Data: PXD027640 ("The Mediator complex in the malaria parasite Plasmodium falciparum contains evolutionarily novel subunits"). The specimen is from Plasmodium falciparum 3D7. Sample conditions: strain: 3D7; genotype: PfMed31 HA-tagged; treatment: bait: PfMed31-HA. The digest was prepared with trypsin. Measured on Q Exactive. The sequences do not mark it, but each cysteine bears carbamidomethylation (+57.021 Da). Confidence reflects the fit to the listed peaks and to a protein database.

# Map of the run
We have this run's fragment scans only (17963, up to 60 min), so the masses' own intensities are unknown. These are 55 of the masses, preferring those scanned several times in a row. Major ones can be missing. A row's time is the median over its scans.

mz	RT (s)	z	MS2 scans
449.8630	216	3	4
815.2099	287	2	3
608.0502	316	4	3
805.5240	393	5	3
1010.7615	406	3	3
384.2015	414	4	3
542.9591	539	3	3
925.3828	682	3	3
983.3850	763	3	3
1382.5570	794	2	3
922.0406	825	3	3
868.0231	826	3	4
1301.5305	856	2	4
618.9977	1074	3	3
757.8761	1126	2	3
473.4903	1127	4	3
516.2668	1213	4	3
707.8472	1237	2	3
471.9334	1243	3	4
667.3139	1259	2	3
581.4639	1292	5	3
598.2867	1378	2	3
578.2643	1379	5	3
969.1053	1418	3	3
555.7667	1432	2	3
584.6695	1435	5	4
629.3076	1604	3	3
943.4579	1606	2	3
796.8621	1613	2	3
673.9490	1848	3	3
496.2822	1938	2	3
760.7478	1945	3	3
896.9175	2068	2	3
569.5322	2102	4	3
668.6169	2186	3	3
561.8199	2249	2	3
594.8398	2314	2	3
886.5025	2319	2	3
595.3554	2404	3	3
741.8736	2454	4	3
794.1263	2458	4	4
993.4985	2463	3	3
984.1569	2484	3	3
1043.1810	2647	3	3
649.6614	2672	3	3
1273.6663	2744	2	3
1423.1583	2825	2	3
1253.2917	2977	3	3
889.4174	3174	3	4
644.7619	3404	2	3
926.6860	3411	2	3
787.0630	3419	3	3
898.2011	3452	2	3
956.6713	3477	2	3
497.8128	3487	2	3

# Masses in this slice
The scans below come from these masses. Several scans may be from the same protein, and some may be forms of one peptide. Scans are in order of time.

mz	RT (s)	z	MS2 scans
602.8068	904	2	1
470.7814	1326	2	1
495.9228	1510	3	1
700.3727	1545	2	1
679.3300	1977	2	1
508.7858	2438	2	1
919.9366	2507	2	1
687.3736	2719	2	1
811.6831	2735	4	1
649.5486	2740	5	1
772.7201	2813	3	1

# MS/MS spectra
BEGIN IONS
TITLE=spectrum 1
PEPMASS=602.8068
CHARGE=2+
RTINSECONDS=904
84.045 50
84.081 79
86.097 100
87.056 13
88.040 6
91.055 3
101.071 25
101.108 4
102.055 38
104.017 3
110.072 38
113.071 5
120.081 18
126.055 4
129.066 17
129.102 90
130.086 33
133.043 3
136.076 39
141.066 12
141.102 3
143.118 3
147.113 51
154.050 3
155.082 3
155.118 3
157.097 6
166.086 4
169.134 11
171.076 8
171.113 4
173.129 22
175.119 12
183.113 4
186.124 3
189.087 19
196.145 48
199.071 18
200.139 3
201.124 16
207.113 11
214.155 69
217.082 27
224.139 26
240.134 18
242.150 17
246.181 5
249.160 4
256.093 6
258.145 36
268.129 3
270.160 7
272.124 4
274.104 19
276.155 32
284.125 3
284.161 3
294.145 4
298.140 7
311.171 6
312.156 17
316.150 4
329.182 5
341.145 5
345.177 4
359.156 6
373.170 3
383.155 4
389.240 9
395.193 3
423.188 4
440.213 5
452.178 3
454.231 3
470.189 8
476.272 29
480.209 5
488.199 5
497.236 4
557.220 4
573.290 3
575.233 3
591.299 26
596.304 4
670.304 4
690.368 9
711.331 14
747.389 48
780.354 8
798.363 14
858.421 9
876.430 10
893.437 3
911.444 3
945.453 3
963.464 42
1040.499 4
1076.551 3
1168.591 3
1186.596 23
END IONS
Putative peptide: QLSEGVDSIEK (99%)
Peak identities: 84.045 (immonium E-H2O) | 84.081 (immonium K-NH3) | 86.097 (immonium L/I) | 88.040 (immonium D) | 101.071 (a1) | 101.108 (immonium K) | 102.055 (immonium E) | 129.102 (y1-H2O) | 130.086 (y1-NH3) | 147.113 (y1) | 157.097 (internal GV) | 173.129 (internal LS-CO) | 183.113 (internal LS-H2O) | 189.087 (internal SE-CO) | 199.071 (internal SE-H2O) | 201.124 (internal LS) | 214.155 (a2) | 217.082 (internal SE) | 224.139 (b2-H2O) | 242.150 (b2) | 256.093 (internal SEG-H2O) | 258.145 (y2-H2O) | 272.124 (internal GVD) | 274.104 (internal SEG) | 276.155 (y2) | 298.140 (internal DSI-H2O) | 311.171 (b3-H2O) | 312.156 (b3-NH3) | 316.150 (internal DSI) | 329.182 (b3) | 359.156 (internal GVDS) | 373.170 (internal SEGV) | 389.240 (y3) | 440.213 (b4-H2O) | 476.272 (y4) | 497.236 (b5-H2O) | 573.290 (y5-H2O) | 591.299 (y5) | 596.304 (b6-H2O) | 690.368 (y6) | 711.331 (b7-H2O) | 747.389 (y7) | 798.363 (b8-H2O) | 858.421 (y8-H2O) | 876.430 (y8) | 911.444 (b9-H2O) | 945.453 (y9-H2O) | 963.464 (y9) | 1040.499 (b10-H2O) | 1076.551 (y10)

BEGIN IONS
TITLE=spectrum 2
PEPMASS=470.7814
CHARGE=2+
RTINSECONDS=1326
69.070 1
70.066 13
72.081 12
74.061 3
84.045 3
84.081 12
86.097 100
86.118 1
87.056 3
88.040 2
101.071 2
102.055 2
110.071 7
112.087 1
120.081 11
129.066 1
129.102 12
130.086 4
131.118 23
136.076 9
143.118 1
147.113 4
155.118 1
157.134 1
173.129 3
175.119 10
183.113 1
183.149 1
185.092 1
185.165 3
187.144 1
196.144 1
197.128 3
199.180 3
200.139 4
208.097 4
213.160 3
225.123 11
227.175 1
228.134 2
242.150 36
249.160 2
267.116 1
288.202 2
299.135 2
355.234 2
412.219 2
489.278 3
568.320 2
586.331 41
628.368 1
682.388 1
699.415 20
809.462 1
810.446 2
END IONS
Putative peptide: LQLPSNLR (99%)
Peak identities: 70.066 (immonium P) | 84.045 (immonium Q-NH3) | 86.097 (immonium L/I) | 87.056 (immonium N) | 101.071 (immonium Q) | 112.087 (immonium R-NH3) | 175.119 (y1) | 185.092 (internal PS) | 200.139 (internal NL-CO) | 225.123 (b2-NH3) | 228.134 (internal NL) | 242.150 (b2) | 288.202 (y2) | 299.135 (internal PSN) | 355.234 (b3) | 412.219 (internal LPSN) | 489.278 (y4) | 568.320 (y5-H2O) | 586.331 (y5) | 682.388 (y6-NH3) | 699.415 (y6) | 809.462 (y7-H2O) | 810.446 (y7-NH3)

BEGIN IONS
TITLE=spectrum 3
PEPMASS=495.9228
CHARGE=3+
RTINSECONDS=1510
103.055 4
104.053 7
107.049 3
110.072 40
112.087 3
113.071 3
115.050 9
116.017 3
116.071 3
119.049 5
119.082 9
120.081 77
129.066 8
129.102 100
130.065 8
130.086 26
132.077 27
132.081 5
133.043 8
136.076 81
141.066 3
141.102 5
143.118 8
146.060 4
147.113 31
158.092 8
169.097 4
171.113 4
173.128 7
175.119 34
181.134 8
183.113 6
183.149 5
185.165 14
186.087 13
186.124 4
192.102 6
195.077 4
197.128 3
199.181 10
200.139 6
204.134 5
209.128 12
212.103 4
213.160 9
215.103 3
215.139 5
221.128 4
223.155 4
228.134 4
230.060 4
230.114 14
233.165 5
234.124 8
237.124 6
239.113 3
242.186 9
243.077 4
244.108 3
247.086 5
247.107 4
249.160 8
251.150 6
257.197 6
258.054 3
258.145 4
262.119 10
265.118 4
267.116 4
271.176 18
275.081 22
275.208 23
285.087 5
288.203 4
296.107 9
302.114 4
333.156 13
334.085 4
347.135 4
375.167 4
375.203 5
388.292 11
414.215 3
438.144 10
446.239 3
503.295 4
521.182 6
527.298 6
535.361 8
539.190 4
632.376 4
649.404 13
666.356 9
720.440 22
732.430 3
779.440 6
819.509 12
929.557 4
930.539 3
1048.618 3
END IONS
Putative peptide: NCYTQVANFIKK (99%)
Peak identities: 120.081 (immonium F) | 129.102 (y1-H2O) | 130.086 (y1-NH3) | 133.043 (immonium C(cam)) | 136.076 (immonium Y) | 147.113 (y1) | 247.086 (a2) | 257.197 (y2-H2O) | 258.054 (b2-NH3) | 275.081 (b2) | 275.208 (y2) | 333.156 (internal ANF) | 375.203 (internal NFI) | 388.292 (y3) | 438.144 (b3) | 446.239 (internal ANFI) | 503.295 (internal NFIK) | 521.182 (b4-H2O) | 535.361 (y4) | 539.190 (b4) | 632.376 (y5-NH3) | 649.404 (y5) | 720.440 (y6) | 819.509 (y7) | 930.539 (y8-NH3) | 1048.618 (y9)

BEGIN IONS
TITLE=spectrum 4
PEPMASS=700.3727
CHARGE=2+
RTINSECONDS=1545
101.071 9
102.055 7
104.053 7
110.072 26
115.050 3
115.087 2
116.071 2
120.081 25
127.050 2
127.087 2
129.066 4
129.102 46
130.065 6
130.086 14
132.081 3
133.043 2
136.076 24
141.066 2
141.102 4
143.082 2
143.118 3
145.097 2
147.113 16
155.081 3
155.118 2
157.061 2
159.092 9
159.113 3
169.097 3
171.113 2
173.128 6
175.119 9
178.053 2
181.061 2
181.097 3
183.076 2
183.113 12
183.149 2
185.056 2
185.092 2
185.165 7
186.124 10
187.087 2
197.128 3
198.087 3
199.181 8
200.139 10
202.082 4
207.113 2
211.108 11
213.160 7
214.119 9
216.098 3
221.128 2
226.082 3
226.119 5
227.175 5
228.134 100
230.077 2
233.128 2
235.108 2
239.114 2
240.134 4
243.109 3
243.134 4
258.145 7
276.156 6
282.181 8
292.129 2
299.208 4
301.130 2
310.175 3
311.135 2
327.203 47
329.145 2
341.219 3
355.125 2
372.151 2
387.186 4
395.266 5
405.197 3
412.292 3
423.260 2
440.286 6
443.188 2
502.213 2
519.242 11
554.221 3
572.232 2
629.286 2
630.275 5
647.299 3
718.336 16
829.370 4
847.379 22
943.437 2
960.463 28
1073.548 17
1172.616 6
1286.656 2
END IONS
Putative peptide: INVLIEAQNEEK (99%)
Peak identities: 101.071 (immonium Q) | 102.055 (immonium E) | 129.102 (y1-H2O) | 130.086 (y1-NH3) | 147.113 (y1) | 185.165 (internal VL-CO) | 186.124 (internal NV-CO) | 199.181 (internal LI-CO) | 200.139 (a2) | 211.108 (b2-NH3) | 213.160 (internal VL) | 214.119 (internal NV) | 227.175 (internal LI) | 228.134 (b2) | 243.109 (internal QN) | 243.134 (internal IE) | 258.145 (y2-H2O) | 276.156 (y2) | 299.208 (a3) | 310.175 (b3-NH3) | 311.135 (internal EAQ-H2O) | 327.203 (b3) | 329.145 (internal EAQ) | 372.151 (internal QNE) | 387.186 (y3-H2O) | 405.197 (y3) | 412.292 (a4) | 423.260 (b4-NH3) | 440.286 (b4) | 443.188 (internal EAQN) | 502.213 (y4-NH3) | 519.242 (y4) | 629.286 (y5-H2O) | 630.275 (y5-NH3) | 647.299 (y5) | 718.336 (y6) | 829.370 (y7-H2O) | 847.379 (y7) | 943.437 (y8-NH3) | 960.463 (y8) | 1073.548 (y9) | 1172.616 (y10) | 1286.656 (y11)

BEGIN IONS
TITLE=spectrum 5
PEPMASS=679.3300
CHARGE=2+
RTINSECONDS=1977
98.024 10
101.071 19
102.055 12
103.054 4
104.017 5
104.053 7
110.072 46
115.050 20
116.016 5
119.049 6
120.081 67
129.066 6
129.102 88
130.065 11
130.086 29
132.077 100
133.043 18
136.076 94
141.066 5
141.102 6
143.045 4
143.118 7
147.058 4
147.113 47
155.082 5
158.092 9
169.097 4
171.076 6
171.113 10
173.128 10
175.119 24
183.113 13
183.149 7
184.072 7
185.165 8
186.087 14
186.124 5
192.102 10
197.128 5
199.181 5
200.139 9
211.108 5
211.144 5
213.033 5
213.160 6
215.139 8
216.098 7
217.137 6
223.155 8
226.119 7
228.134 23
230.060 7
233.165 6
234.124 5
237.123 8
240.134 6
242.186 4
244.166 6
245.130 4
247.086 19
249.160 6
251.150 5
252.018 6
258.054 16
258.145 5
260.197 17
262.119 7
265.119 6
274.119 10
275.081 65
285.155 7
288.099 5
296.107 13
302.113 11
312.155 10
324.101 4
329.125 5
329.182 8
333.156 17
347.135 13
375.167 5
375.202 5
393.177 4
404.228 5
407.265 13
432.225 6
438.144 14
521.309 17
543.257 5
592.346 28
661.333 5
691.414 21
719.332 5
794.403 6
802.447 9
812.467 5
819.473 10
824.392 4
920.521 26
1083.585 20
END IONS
Against scan 3, this peptide measures about 128.10 Da lighter. Shared peaks include that scan's b2, b3 and y1. Shifted by that mass: scan 3's y3 to 260.197 (y2 here), y4 to 407.265 (y3 here), y5 to 521.309 (y4 here), y6 to 592.346 (y5 here), y7 to 691.414 (y6 here).
Putative peptide: NCYTQVANFIK (99%)
Peak identities: 101.071 (immonium Q) | 120.081 (immonium F) | 129.102 (y1-H2O) | 130.086 (y1-NH3) | 133.043 (immonium C(cam)) | 136.076 (immonium Y) | 147.113 (y1) | 242.186 (y2-H2O) | 247.086 (a2) | 258.054 (b2-NH3) | 260.197 (y2) | 275.081 (b2) | 285.155 (internal VAN) | 329.182 (internal TQV) | 333.156 (internal ANF) | 375.167 (internal YTQ-H2O) | 375.202 (internal NFI) | 393.177 (internal YTQ) | 407.265 (y3) | 432.225 (internal VANF) | 438.144 (b3) | 521.309 (y4) | 592.346 (y5) | 691.414 (y6) | 802.447 (y7-NH3) | 819.473 (y7) | 920.521 (y8) | 1083.585 (y9)

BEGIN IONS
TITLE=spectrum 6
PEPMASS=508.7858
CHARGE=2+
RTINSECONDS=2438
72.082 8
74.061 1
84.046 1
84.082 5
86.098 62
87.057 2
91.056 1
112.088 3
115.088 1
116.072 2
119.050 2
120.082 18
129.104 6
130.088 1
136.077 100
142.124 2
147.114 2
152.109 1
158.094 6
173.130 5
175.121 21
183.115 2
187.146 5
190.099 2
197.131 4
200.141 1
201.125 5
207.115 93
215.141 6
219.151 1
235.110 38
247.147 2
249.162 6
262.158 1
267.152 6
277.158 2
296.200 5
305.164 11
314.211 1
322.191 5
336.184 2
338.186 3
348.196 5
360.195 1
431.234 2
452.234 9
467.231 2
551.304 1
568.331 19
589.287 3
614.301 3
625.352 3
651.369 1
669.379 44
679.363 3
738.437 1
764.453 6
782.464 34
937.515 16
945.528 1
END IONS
Putative peptide: AYLTVFFR (90%)
Peak identities: 72.082 (immonium V) | 74.061 (immonium T) | 86.098 (immonium L/I) | 112.088 (immonium R-NH3) | 120.082 (immonium F) | 136.077 (immonium Y) | 158.094 (y1-NH3) | 173.130 (internal TV-CO) | 175.121 (y1) | 183.115 (internal TV-H2O) | 187.146 (internal LT-CO) | 197.131 (internal LT-H2O) | 201.125 (internal TV) | 207.115 (a2) | 215.141 (internal LT) | 219.151 (internal VF-CO) | 235.110 (b2) | 247.147 (internal VF) | 249.162 (internal YL-CO) | 277.158 (internal YL) | 296.200 (internal LTV-H2O) | 305.164 (y2-NH3) | 314.211 (internal LTV) | 322.191 (y2) | 348.196 (b3) | 431.234 (b4-H2O) | 452.234 (y3-NH3) | 551.304 (y4-NH3) | 568.331 (y4) | 651.369 (y5-H2O) | 669.379 (y5) | 764.453 (y6-H2O) | 782.464 (y6) | 945.528 (y7)

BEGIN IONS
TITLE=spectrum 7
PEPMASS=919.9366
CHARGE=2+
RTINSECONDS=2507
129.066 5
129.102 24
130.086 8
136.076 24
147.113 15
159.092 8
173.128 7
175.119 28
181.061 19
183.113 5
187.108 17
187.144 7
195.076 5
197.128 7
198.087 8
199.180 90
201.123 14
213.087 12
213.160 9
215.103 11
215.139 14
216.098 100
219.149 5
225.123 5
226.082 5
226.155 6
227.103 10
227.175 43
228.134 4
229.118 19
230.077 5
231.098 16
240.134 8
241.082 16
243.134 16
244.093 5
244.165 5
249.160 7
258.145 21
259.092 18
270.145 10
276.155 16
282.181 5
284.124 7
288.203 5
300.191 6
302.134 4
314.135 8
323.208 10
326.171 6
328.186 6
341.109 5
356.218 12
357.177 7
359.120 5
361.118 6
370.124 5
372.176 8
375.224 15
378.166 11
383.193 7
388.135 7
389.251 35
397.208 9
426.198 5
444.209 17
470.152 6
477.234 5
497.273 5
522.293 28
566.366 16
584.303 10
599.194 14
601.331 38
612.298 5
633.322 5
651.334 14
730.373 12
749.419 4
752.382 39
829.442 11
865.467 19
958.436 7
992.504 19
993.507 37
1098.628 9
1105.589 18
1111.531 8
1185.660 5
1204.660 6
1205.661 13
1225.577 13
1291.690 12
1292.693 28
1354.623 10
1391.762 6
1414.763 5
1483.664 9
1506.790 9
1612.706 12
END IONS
Putative peptide: IIEEENDMITEFVEK (99%)
Peak identities: 129.102 (y1-H2O) | 130.086 (y1-NH3) | 147.113 (y1) | 199.180 (a2) | 227.175 (b2) | 258.145 (y2-H2O) | 276.155 (y2) | 341.109 (internal END-H2O) | 356.218 (b3) | 359.120 (internal END) | 361.118 (internal NDM) | 370.124 (internal EEE-H2O) | 372.176 (internal IEE) | 375.224 (y3) | 378.166 (internal TEF) | 388.135 (internal EEE) | 477.234 (internal TEFV) | 522.293 (y4) | 633.322 (y5-H2O) | 651.334 (y5) | 752.382 (y6) | 865.467 (y7) | 1111.531 (y9) | 1225.577 (y10) | 1354.623 (y11) | 1483.664 (y12) | 1612.706 (y13)

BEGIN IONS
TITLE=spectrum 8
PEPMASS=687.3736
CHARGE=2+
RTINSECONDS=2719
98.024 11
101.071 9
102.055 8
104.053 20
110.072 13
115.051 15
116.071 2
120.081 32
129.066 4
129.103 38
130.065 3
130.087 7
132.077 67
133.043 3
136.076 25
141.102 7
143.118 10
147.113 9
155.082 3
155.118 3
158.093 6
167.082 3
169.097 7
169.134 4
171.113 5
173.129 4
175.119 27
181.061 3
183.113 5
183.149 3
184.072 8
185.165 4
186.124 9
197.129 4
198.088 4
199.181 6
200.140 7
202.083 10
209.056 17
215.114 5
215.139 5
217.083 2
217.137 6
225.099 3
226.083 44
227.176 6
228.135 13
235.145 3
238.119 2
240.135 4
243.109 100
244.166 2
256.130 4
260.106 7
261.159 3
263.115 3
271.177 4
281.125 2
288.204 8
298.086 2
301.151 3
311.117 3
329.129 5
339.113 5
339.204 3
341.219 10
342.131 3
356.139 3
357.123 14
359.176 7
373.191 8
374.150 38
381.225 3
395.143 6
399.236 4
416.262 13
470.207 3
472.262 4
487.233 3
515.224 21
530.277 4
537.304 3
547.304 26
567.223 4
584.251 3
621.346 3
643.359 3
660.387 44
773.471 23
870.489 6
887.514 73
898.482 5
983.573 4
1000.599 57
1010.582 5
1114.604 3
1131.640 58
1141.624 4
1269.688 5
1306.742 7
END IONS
Putative peptide: NQMLNILMQLR (99%)
Peak identities: 101.071 (immonium Q) | 104.053 (immonium M) | 158.093 (y1-NH3) | 175.119 (y1) | 199.181 (internal IL-CO) | 200.140 (internal LN-CO) | 215.114 (a2) | 225.099 (b2-H2O) | 226.083 (b2-NH3) | 227.176 (internal IL) | 228.135 (internal LN) | 243.109 (b2) | 260.106 (internal QM) | 271.177 (y2-NH3) | 288.204 (y2) | 341.219 (internal LNI) | 356.139 (b3-H2O) | 357.123 (b3-NH3) | 359.176 (internal MLN) | 373.191 (internal QML) | 374.150 (b3) | 399.236 (y3-NH3) | 416.262 (y3) | 470.207 (b4-NH3) | 472.262 (internal MLNI) | 487.233 (b4) | 530.277 (y4-NH3) | 547.304 (y4) | 584.251 (b5-NH3) | 643.359 (y5-NH3) | 660.387 (y5) | 773.471 (y6) | 870.489 (y7-NH3) | 887.514 (y7) | 983.573 (y8-NH3) | 1000.599 (y8) | 1114.604 (y9-NH3) | 1131.640 (y9)

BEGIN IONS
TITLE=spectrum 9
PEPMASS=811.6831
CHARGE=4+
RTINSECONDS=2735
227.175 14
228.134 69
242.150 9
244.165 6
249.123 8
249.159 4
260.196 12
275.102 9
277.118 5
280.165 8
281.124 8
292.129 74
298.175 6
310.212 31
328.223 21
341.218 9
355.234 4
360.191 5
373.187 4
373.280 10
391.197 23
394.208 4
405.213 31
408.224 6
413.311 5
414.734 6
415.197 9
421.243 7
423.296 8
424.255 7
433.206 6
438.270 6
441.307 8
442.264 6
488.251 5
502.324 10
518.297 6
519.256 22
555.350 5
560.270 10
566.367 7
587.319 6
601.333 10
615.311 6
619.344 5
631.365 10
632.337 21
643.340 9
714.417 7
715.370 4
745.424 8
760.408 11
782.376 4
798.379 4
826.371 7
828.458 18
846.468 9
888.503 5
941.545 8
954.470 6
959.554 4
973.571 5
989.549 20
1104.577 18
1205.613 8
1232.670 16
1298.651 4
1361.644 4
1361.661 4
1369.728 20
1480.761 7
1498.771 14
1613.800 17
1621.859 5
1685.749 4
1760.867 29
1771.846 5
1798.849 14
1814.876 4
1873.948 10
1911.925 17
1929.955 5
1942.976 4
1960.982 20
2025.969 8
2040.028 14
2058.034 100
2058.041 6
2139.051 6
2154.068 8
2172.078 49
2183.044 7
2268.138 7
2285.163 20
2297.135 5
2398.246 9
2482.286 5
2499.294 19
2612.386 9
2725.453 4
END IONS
Putative peptide: NIYQIITLINPSLFDEHKDTKEEELLK (99%)
Peak identities: 227.175 (internal II) | 228.134 (b2) | 242.150 (internal QI) | 260.196 (y2) | 280.165 (internal PSL-H2O) | 292.129 (internal YQ) | 298.175 (internal PSL) | 310.212 (internal IIT-H2O) | 328.223 (internal IIT) | 341.218 (internal LIN) | 355.234 (internal QII) | 373.187 (b3-H2O) | 373.280 (y3) | 391.197 (b3) | 405.213 (internal IYQ) | 438.270 (internal LINP) | 441.307 (internal IITL) | 442.264 (internal TLIN) | 502.324 (y4) | 518.297 (internal IYQI) | 519.256 (b4) | 560.270 (internal PSLFD) | 615.311 (b5-NH3) | 631.365 (y5) | 632.337 (b5) | 745.424 (b6) | 760.408 (y6) | 828.458 (b7-H2O) | 846.468 (b7) | 888.503 (y7) | 941.545 (b8-H2O) | 959.554 (b8) | 989.549 (y8) | 1104.577 (y9) | 1232.670 (y10) | 1369.728 (y11) | 1480.761 (y12-H2O) | 1498.771 (y12) | 1613.800 (y13) | 1760.867 (y14) | 1873.948 (y15) | 1942.976 (y16-H2O) | 1960.982 (y16) | 2040.028 (y17-H2O) | 2058.041 (y17) | 2154.068 (y18-H2O) | 2172.078 (y18) | 2268.138 (y19-NH3) | 2285.163 (y19) | 2398.246 (y20) | 2482.286 (y21-NH3) | 2499.294 (y21) | 2612.386 (y22) | 2725.453 (y23)

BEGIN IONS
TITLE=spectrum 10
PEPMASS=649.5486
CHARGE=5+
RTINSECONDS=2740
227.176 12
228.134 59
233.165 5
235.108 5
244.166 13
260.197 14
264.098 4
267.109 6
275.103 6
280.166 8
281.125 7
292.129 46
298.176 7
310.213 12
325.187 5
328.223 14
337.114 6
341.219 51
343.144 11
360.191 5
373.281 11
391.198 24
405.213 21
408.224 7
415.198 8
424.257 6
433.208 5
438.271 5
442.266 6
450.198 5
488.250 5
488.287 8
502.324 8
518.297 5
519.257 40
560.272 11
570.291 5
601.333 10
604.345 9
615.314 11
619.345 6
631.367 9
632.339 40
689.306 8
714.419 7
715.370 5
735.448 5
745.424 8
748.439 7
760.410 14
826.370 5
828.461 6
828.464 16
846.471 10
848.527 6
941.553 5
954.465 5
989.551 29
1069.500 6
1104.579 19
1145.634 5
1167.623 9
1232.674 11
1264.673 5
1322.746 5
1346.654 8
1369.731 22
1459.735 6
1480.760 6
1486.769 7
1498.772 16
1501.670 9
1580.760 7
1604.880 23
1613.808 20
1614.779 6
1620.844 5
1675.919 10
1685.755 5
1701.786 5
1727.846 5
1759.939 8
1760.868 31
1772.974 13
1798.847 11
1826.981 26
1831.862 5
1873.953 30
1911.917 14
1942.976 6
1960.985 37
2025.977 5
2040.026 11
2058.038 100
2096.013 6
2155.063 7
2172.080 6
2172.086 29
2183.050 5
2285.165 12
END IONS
Same neutral mass as scan 9, at another charge and at about the same time. Shared peaks include scan 9's y12, y13, y14, y15, y16, y17, y18 and y19.
Putative peptide: NIYQIITLINPSLFDEHKDTKEEELLK (99%)
Peak identities: 227.176 (internal II) | 228.134 (b2) | 260.197 (y2) | 267.109 (internal EH) | 280.166 (internal PSL-H2O) | 292.129 (internal YQ) | 298.176 (internal PSL) | 310.213 (internal IIT-H2O) | 325.187 (internal INP) | 328.223 (internal IIT) | 341.219 (internal LIN) | 373.281 (y3) | 391.198 (b3) | 405.213 (internal IYQ) | 438.271 (internal LINP) | 442.266 (internal TLIN) | 502.324 (y4) | 518.297 (internal IYQI) | 519.257 (b4) | 560.272 (internal PSLFD) | 604.345 (a5) | 615.314 (b5-NH3) | 631.367 (y5) | 632.339 (b5) | 745.424 (b6) | 760.410 (y6) | 828.461 (b7-H2O) | 846.471 (b7) | 941.553 (b8-H2O) | 989.551 (y8) | 1104.579 (y9) | 1232.674 (y10) | 1369.731 (y11) | 1480.760 (y12-H2O) | 1498.772 (y12) | 1613.808 (y13) | 1760.868 (y14) | 1873.953 (y15) | 1942.976 (y16-H2O) | 1960.985 (y16) | 2040.026 (y17-H2O) | 2058.038 (y17) | 2155.063 (y18-NH3) | 2172.080 (y18) | 2285.165 (y19)

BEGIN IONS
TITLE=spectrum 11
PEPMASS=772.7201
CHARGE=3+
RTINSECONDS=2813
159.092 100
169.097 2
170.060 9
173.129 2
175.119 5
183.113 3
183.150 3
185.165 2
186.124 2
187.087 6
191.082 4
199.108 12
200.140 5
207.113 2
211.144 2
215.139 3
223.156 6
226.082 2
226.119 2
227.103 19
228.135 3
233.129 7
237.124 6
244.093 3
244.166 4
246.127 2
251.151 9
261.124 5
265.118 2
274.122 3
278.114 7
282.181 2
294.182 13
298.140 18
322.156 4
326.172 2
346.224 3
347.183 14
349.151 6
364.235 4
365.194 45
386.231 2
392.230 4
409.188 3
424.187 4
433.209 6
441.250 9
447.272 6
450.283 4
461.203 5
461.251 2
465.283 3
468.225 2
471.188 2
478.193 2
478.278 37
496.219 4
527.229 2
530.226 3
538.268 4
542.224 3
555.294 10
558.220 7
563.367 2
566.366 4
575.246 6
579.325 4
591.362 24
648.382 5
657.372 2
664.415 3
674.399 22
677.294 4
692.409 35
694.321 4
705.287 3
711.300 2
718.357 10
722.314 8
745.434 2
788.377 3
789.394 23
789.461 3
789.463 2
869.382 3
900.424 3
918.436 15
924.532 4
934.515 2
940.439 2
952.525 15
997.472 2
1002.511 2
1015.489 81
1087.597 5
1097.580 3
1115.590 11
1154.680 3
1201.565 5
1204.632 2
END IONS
Putative peptide: NIHILTPYYWPEAYNFFK (99%)
Peak identities: 159.092 (immonium W) | 199.108 (internal TP) | 200.140 (a2) | 215.139 (internal LT) | 223.156 (internal IH-CO) | 227.103 (internal PE) | 228.135 (b2) | 233.129 (internal PY-CO) | 251.151 (internal IH) | 261.124 (internal PY) | 278.114 (internal YN) | 294.182 (y2) | 298.140 (internal PEA) | 347.183 (b3-H2O) | 349.151 (internal AYN) | 364.235 (internal IHI) | 365.194 (b3) | 386.231 (b7-H2O++) | 409.188 (internal NFF) | 424.187 (internal PYY) | 441.250 (y3) | 450.283 (a4) | 461.203 (internal PEAY) | 461.251 (b4-NH3) | 465.283 (internal HILT) | 478.193 (internal EAYN) | 478.278 (b4) | 496.219 (internal AYNF) | 538.268 (y4-NH3) | 555.294 (y4) | 563.367 (a5) | 575.246 (internal PEAYN) | 591.362 (b5) | 664.415 (a6) | 674.399 (b6-H2O) | 692.409 (b6) | 718.357 (y5) | 722.314 (internal PEAYNF) | 789.394 (y6) | 789.461 (b7) | 900.424 (y7-H2O) | 918.436 (y7) | 924.532 (a8) | 934.515 (b8-H2O) | 952.525 (b8) | 997.472 (y8-H2O) | 1015.489 (y8) | 1087.597 (a9) | 1097.580 (b9-H2O) | 1115.590 (b9) | 1201.565 (y9)

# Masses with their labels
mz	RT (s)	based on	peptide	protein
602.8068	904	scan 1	QLSEGVDSIEK	Chromatin remodeling protein (Q8IIW0)
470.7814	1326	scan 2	LQLPSNLR	Chromatin remodeling protein (Q8IIW0)
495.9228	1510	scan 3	NCYTQVANFIKK	Chromatin remodeling protein (Q8IIW0)
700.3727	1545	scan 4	INVLIEAQNEEK	Chromatin remodeling protein (Q8IIW0)
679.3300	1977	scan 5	NCYTQVANFIK	Chromatin remodeling protein (Q8IIW0)
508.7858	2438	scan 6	AYLTVFFR	Chromatin remodeling protein (Q8IIW0)
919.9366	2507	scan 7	IIEEENDMITEFVEK	Chromatin remodeling protein (Q8IIW0)
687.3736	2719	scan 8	NQMLNILMQLR	Chromatin remodeling protein (Q8IIW0)
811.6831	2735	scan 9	NIYQIITLINPSLFDEHKDTKEEELLK	Chromatin remodeling protein (Q8IIW0)
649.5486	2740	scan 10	NIYQIITLINPSLFDEHKDTKEEELLK	Chromatin remodeling protein (Q8IIW0)
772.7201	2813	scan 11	NIHILTPYYWPEAYNFFK	Chromatin remodeling protein (Q8IIW0)

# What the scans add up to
- Scans 1, 2, 3, 4, 5, 6, 7, 8, 9, 10 and 11: 10 peptides of Chromatin remodeling protein (PF3D7_1104200, Q8IIW0). These scans cover residues 588-598, 995-1006, 1024-1050, 1138-1149, 1251-1258, 1282-1315 and 1369-1386 of its 1426 residues.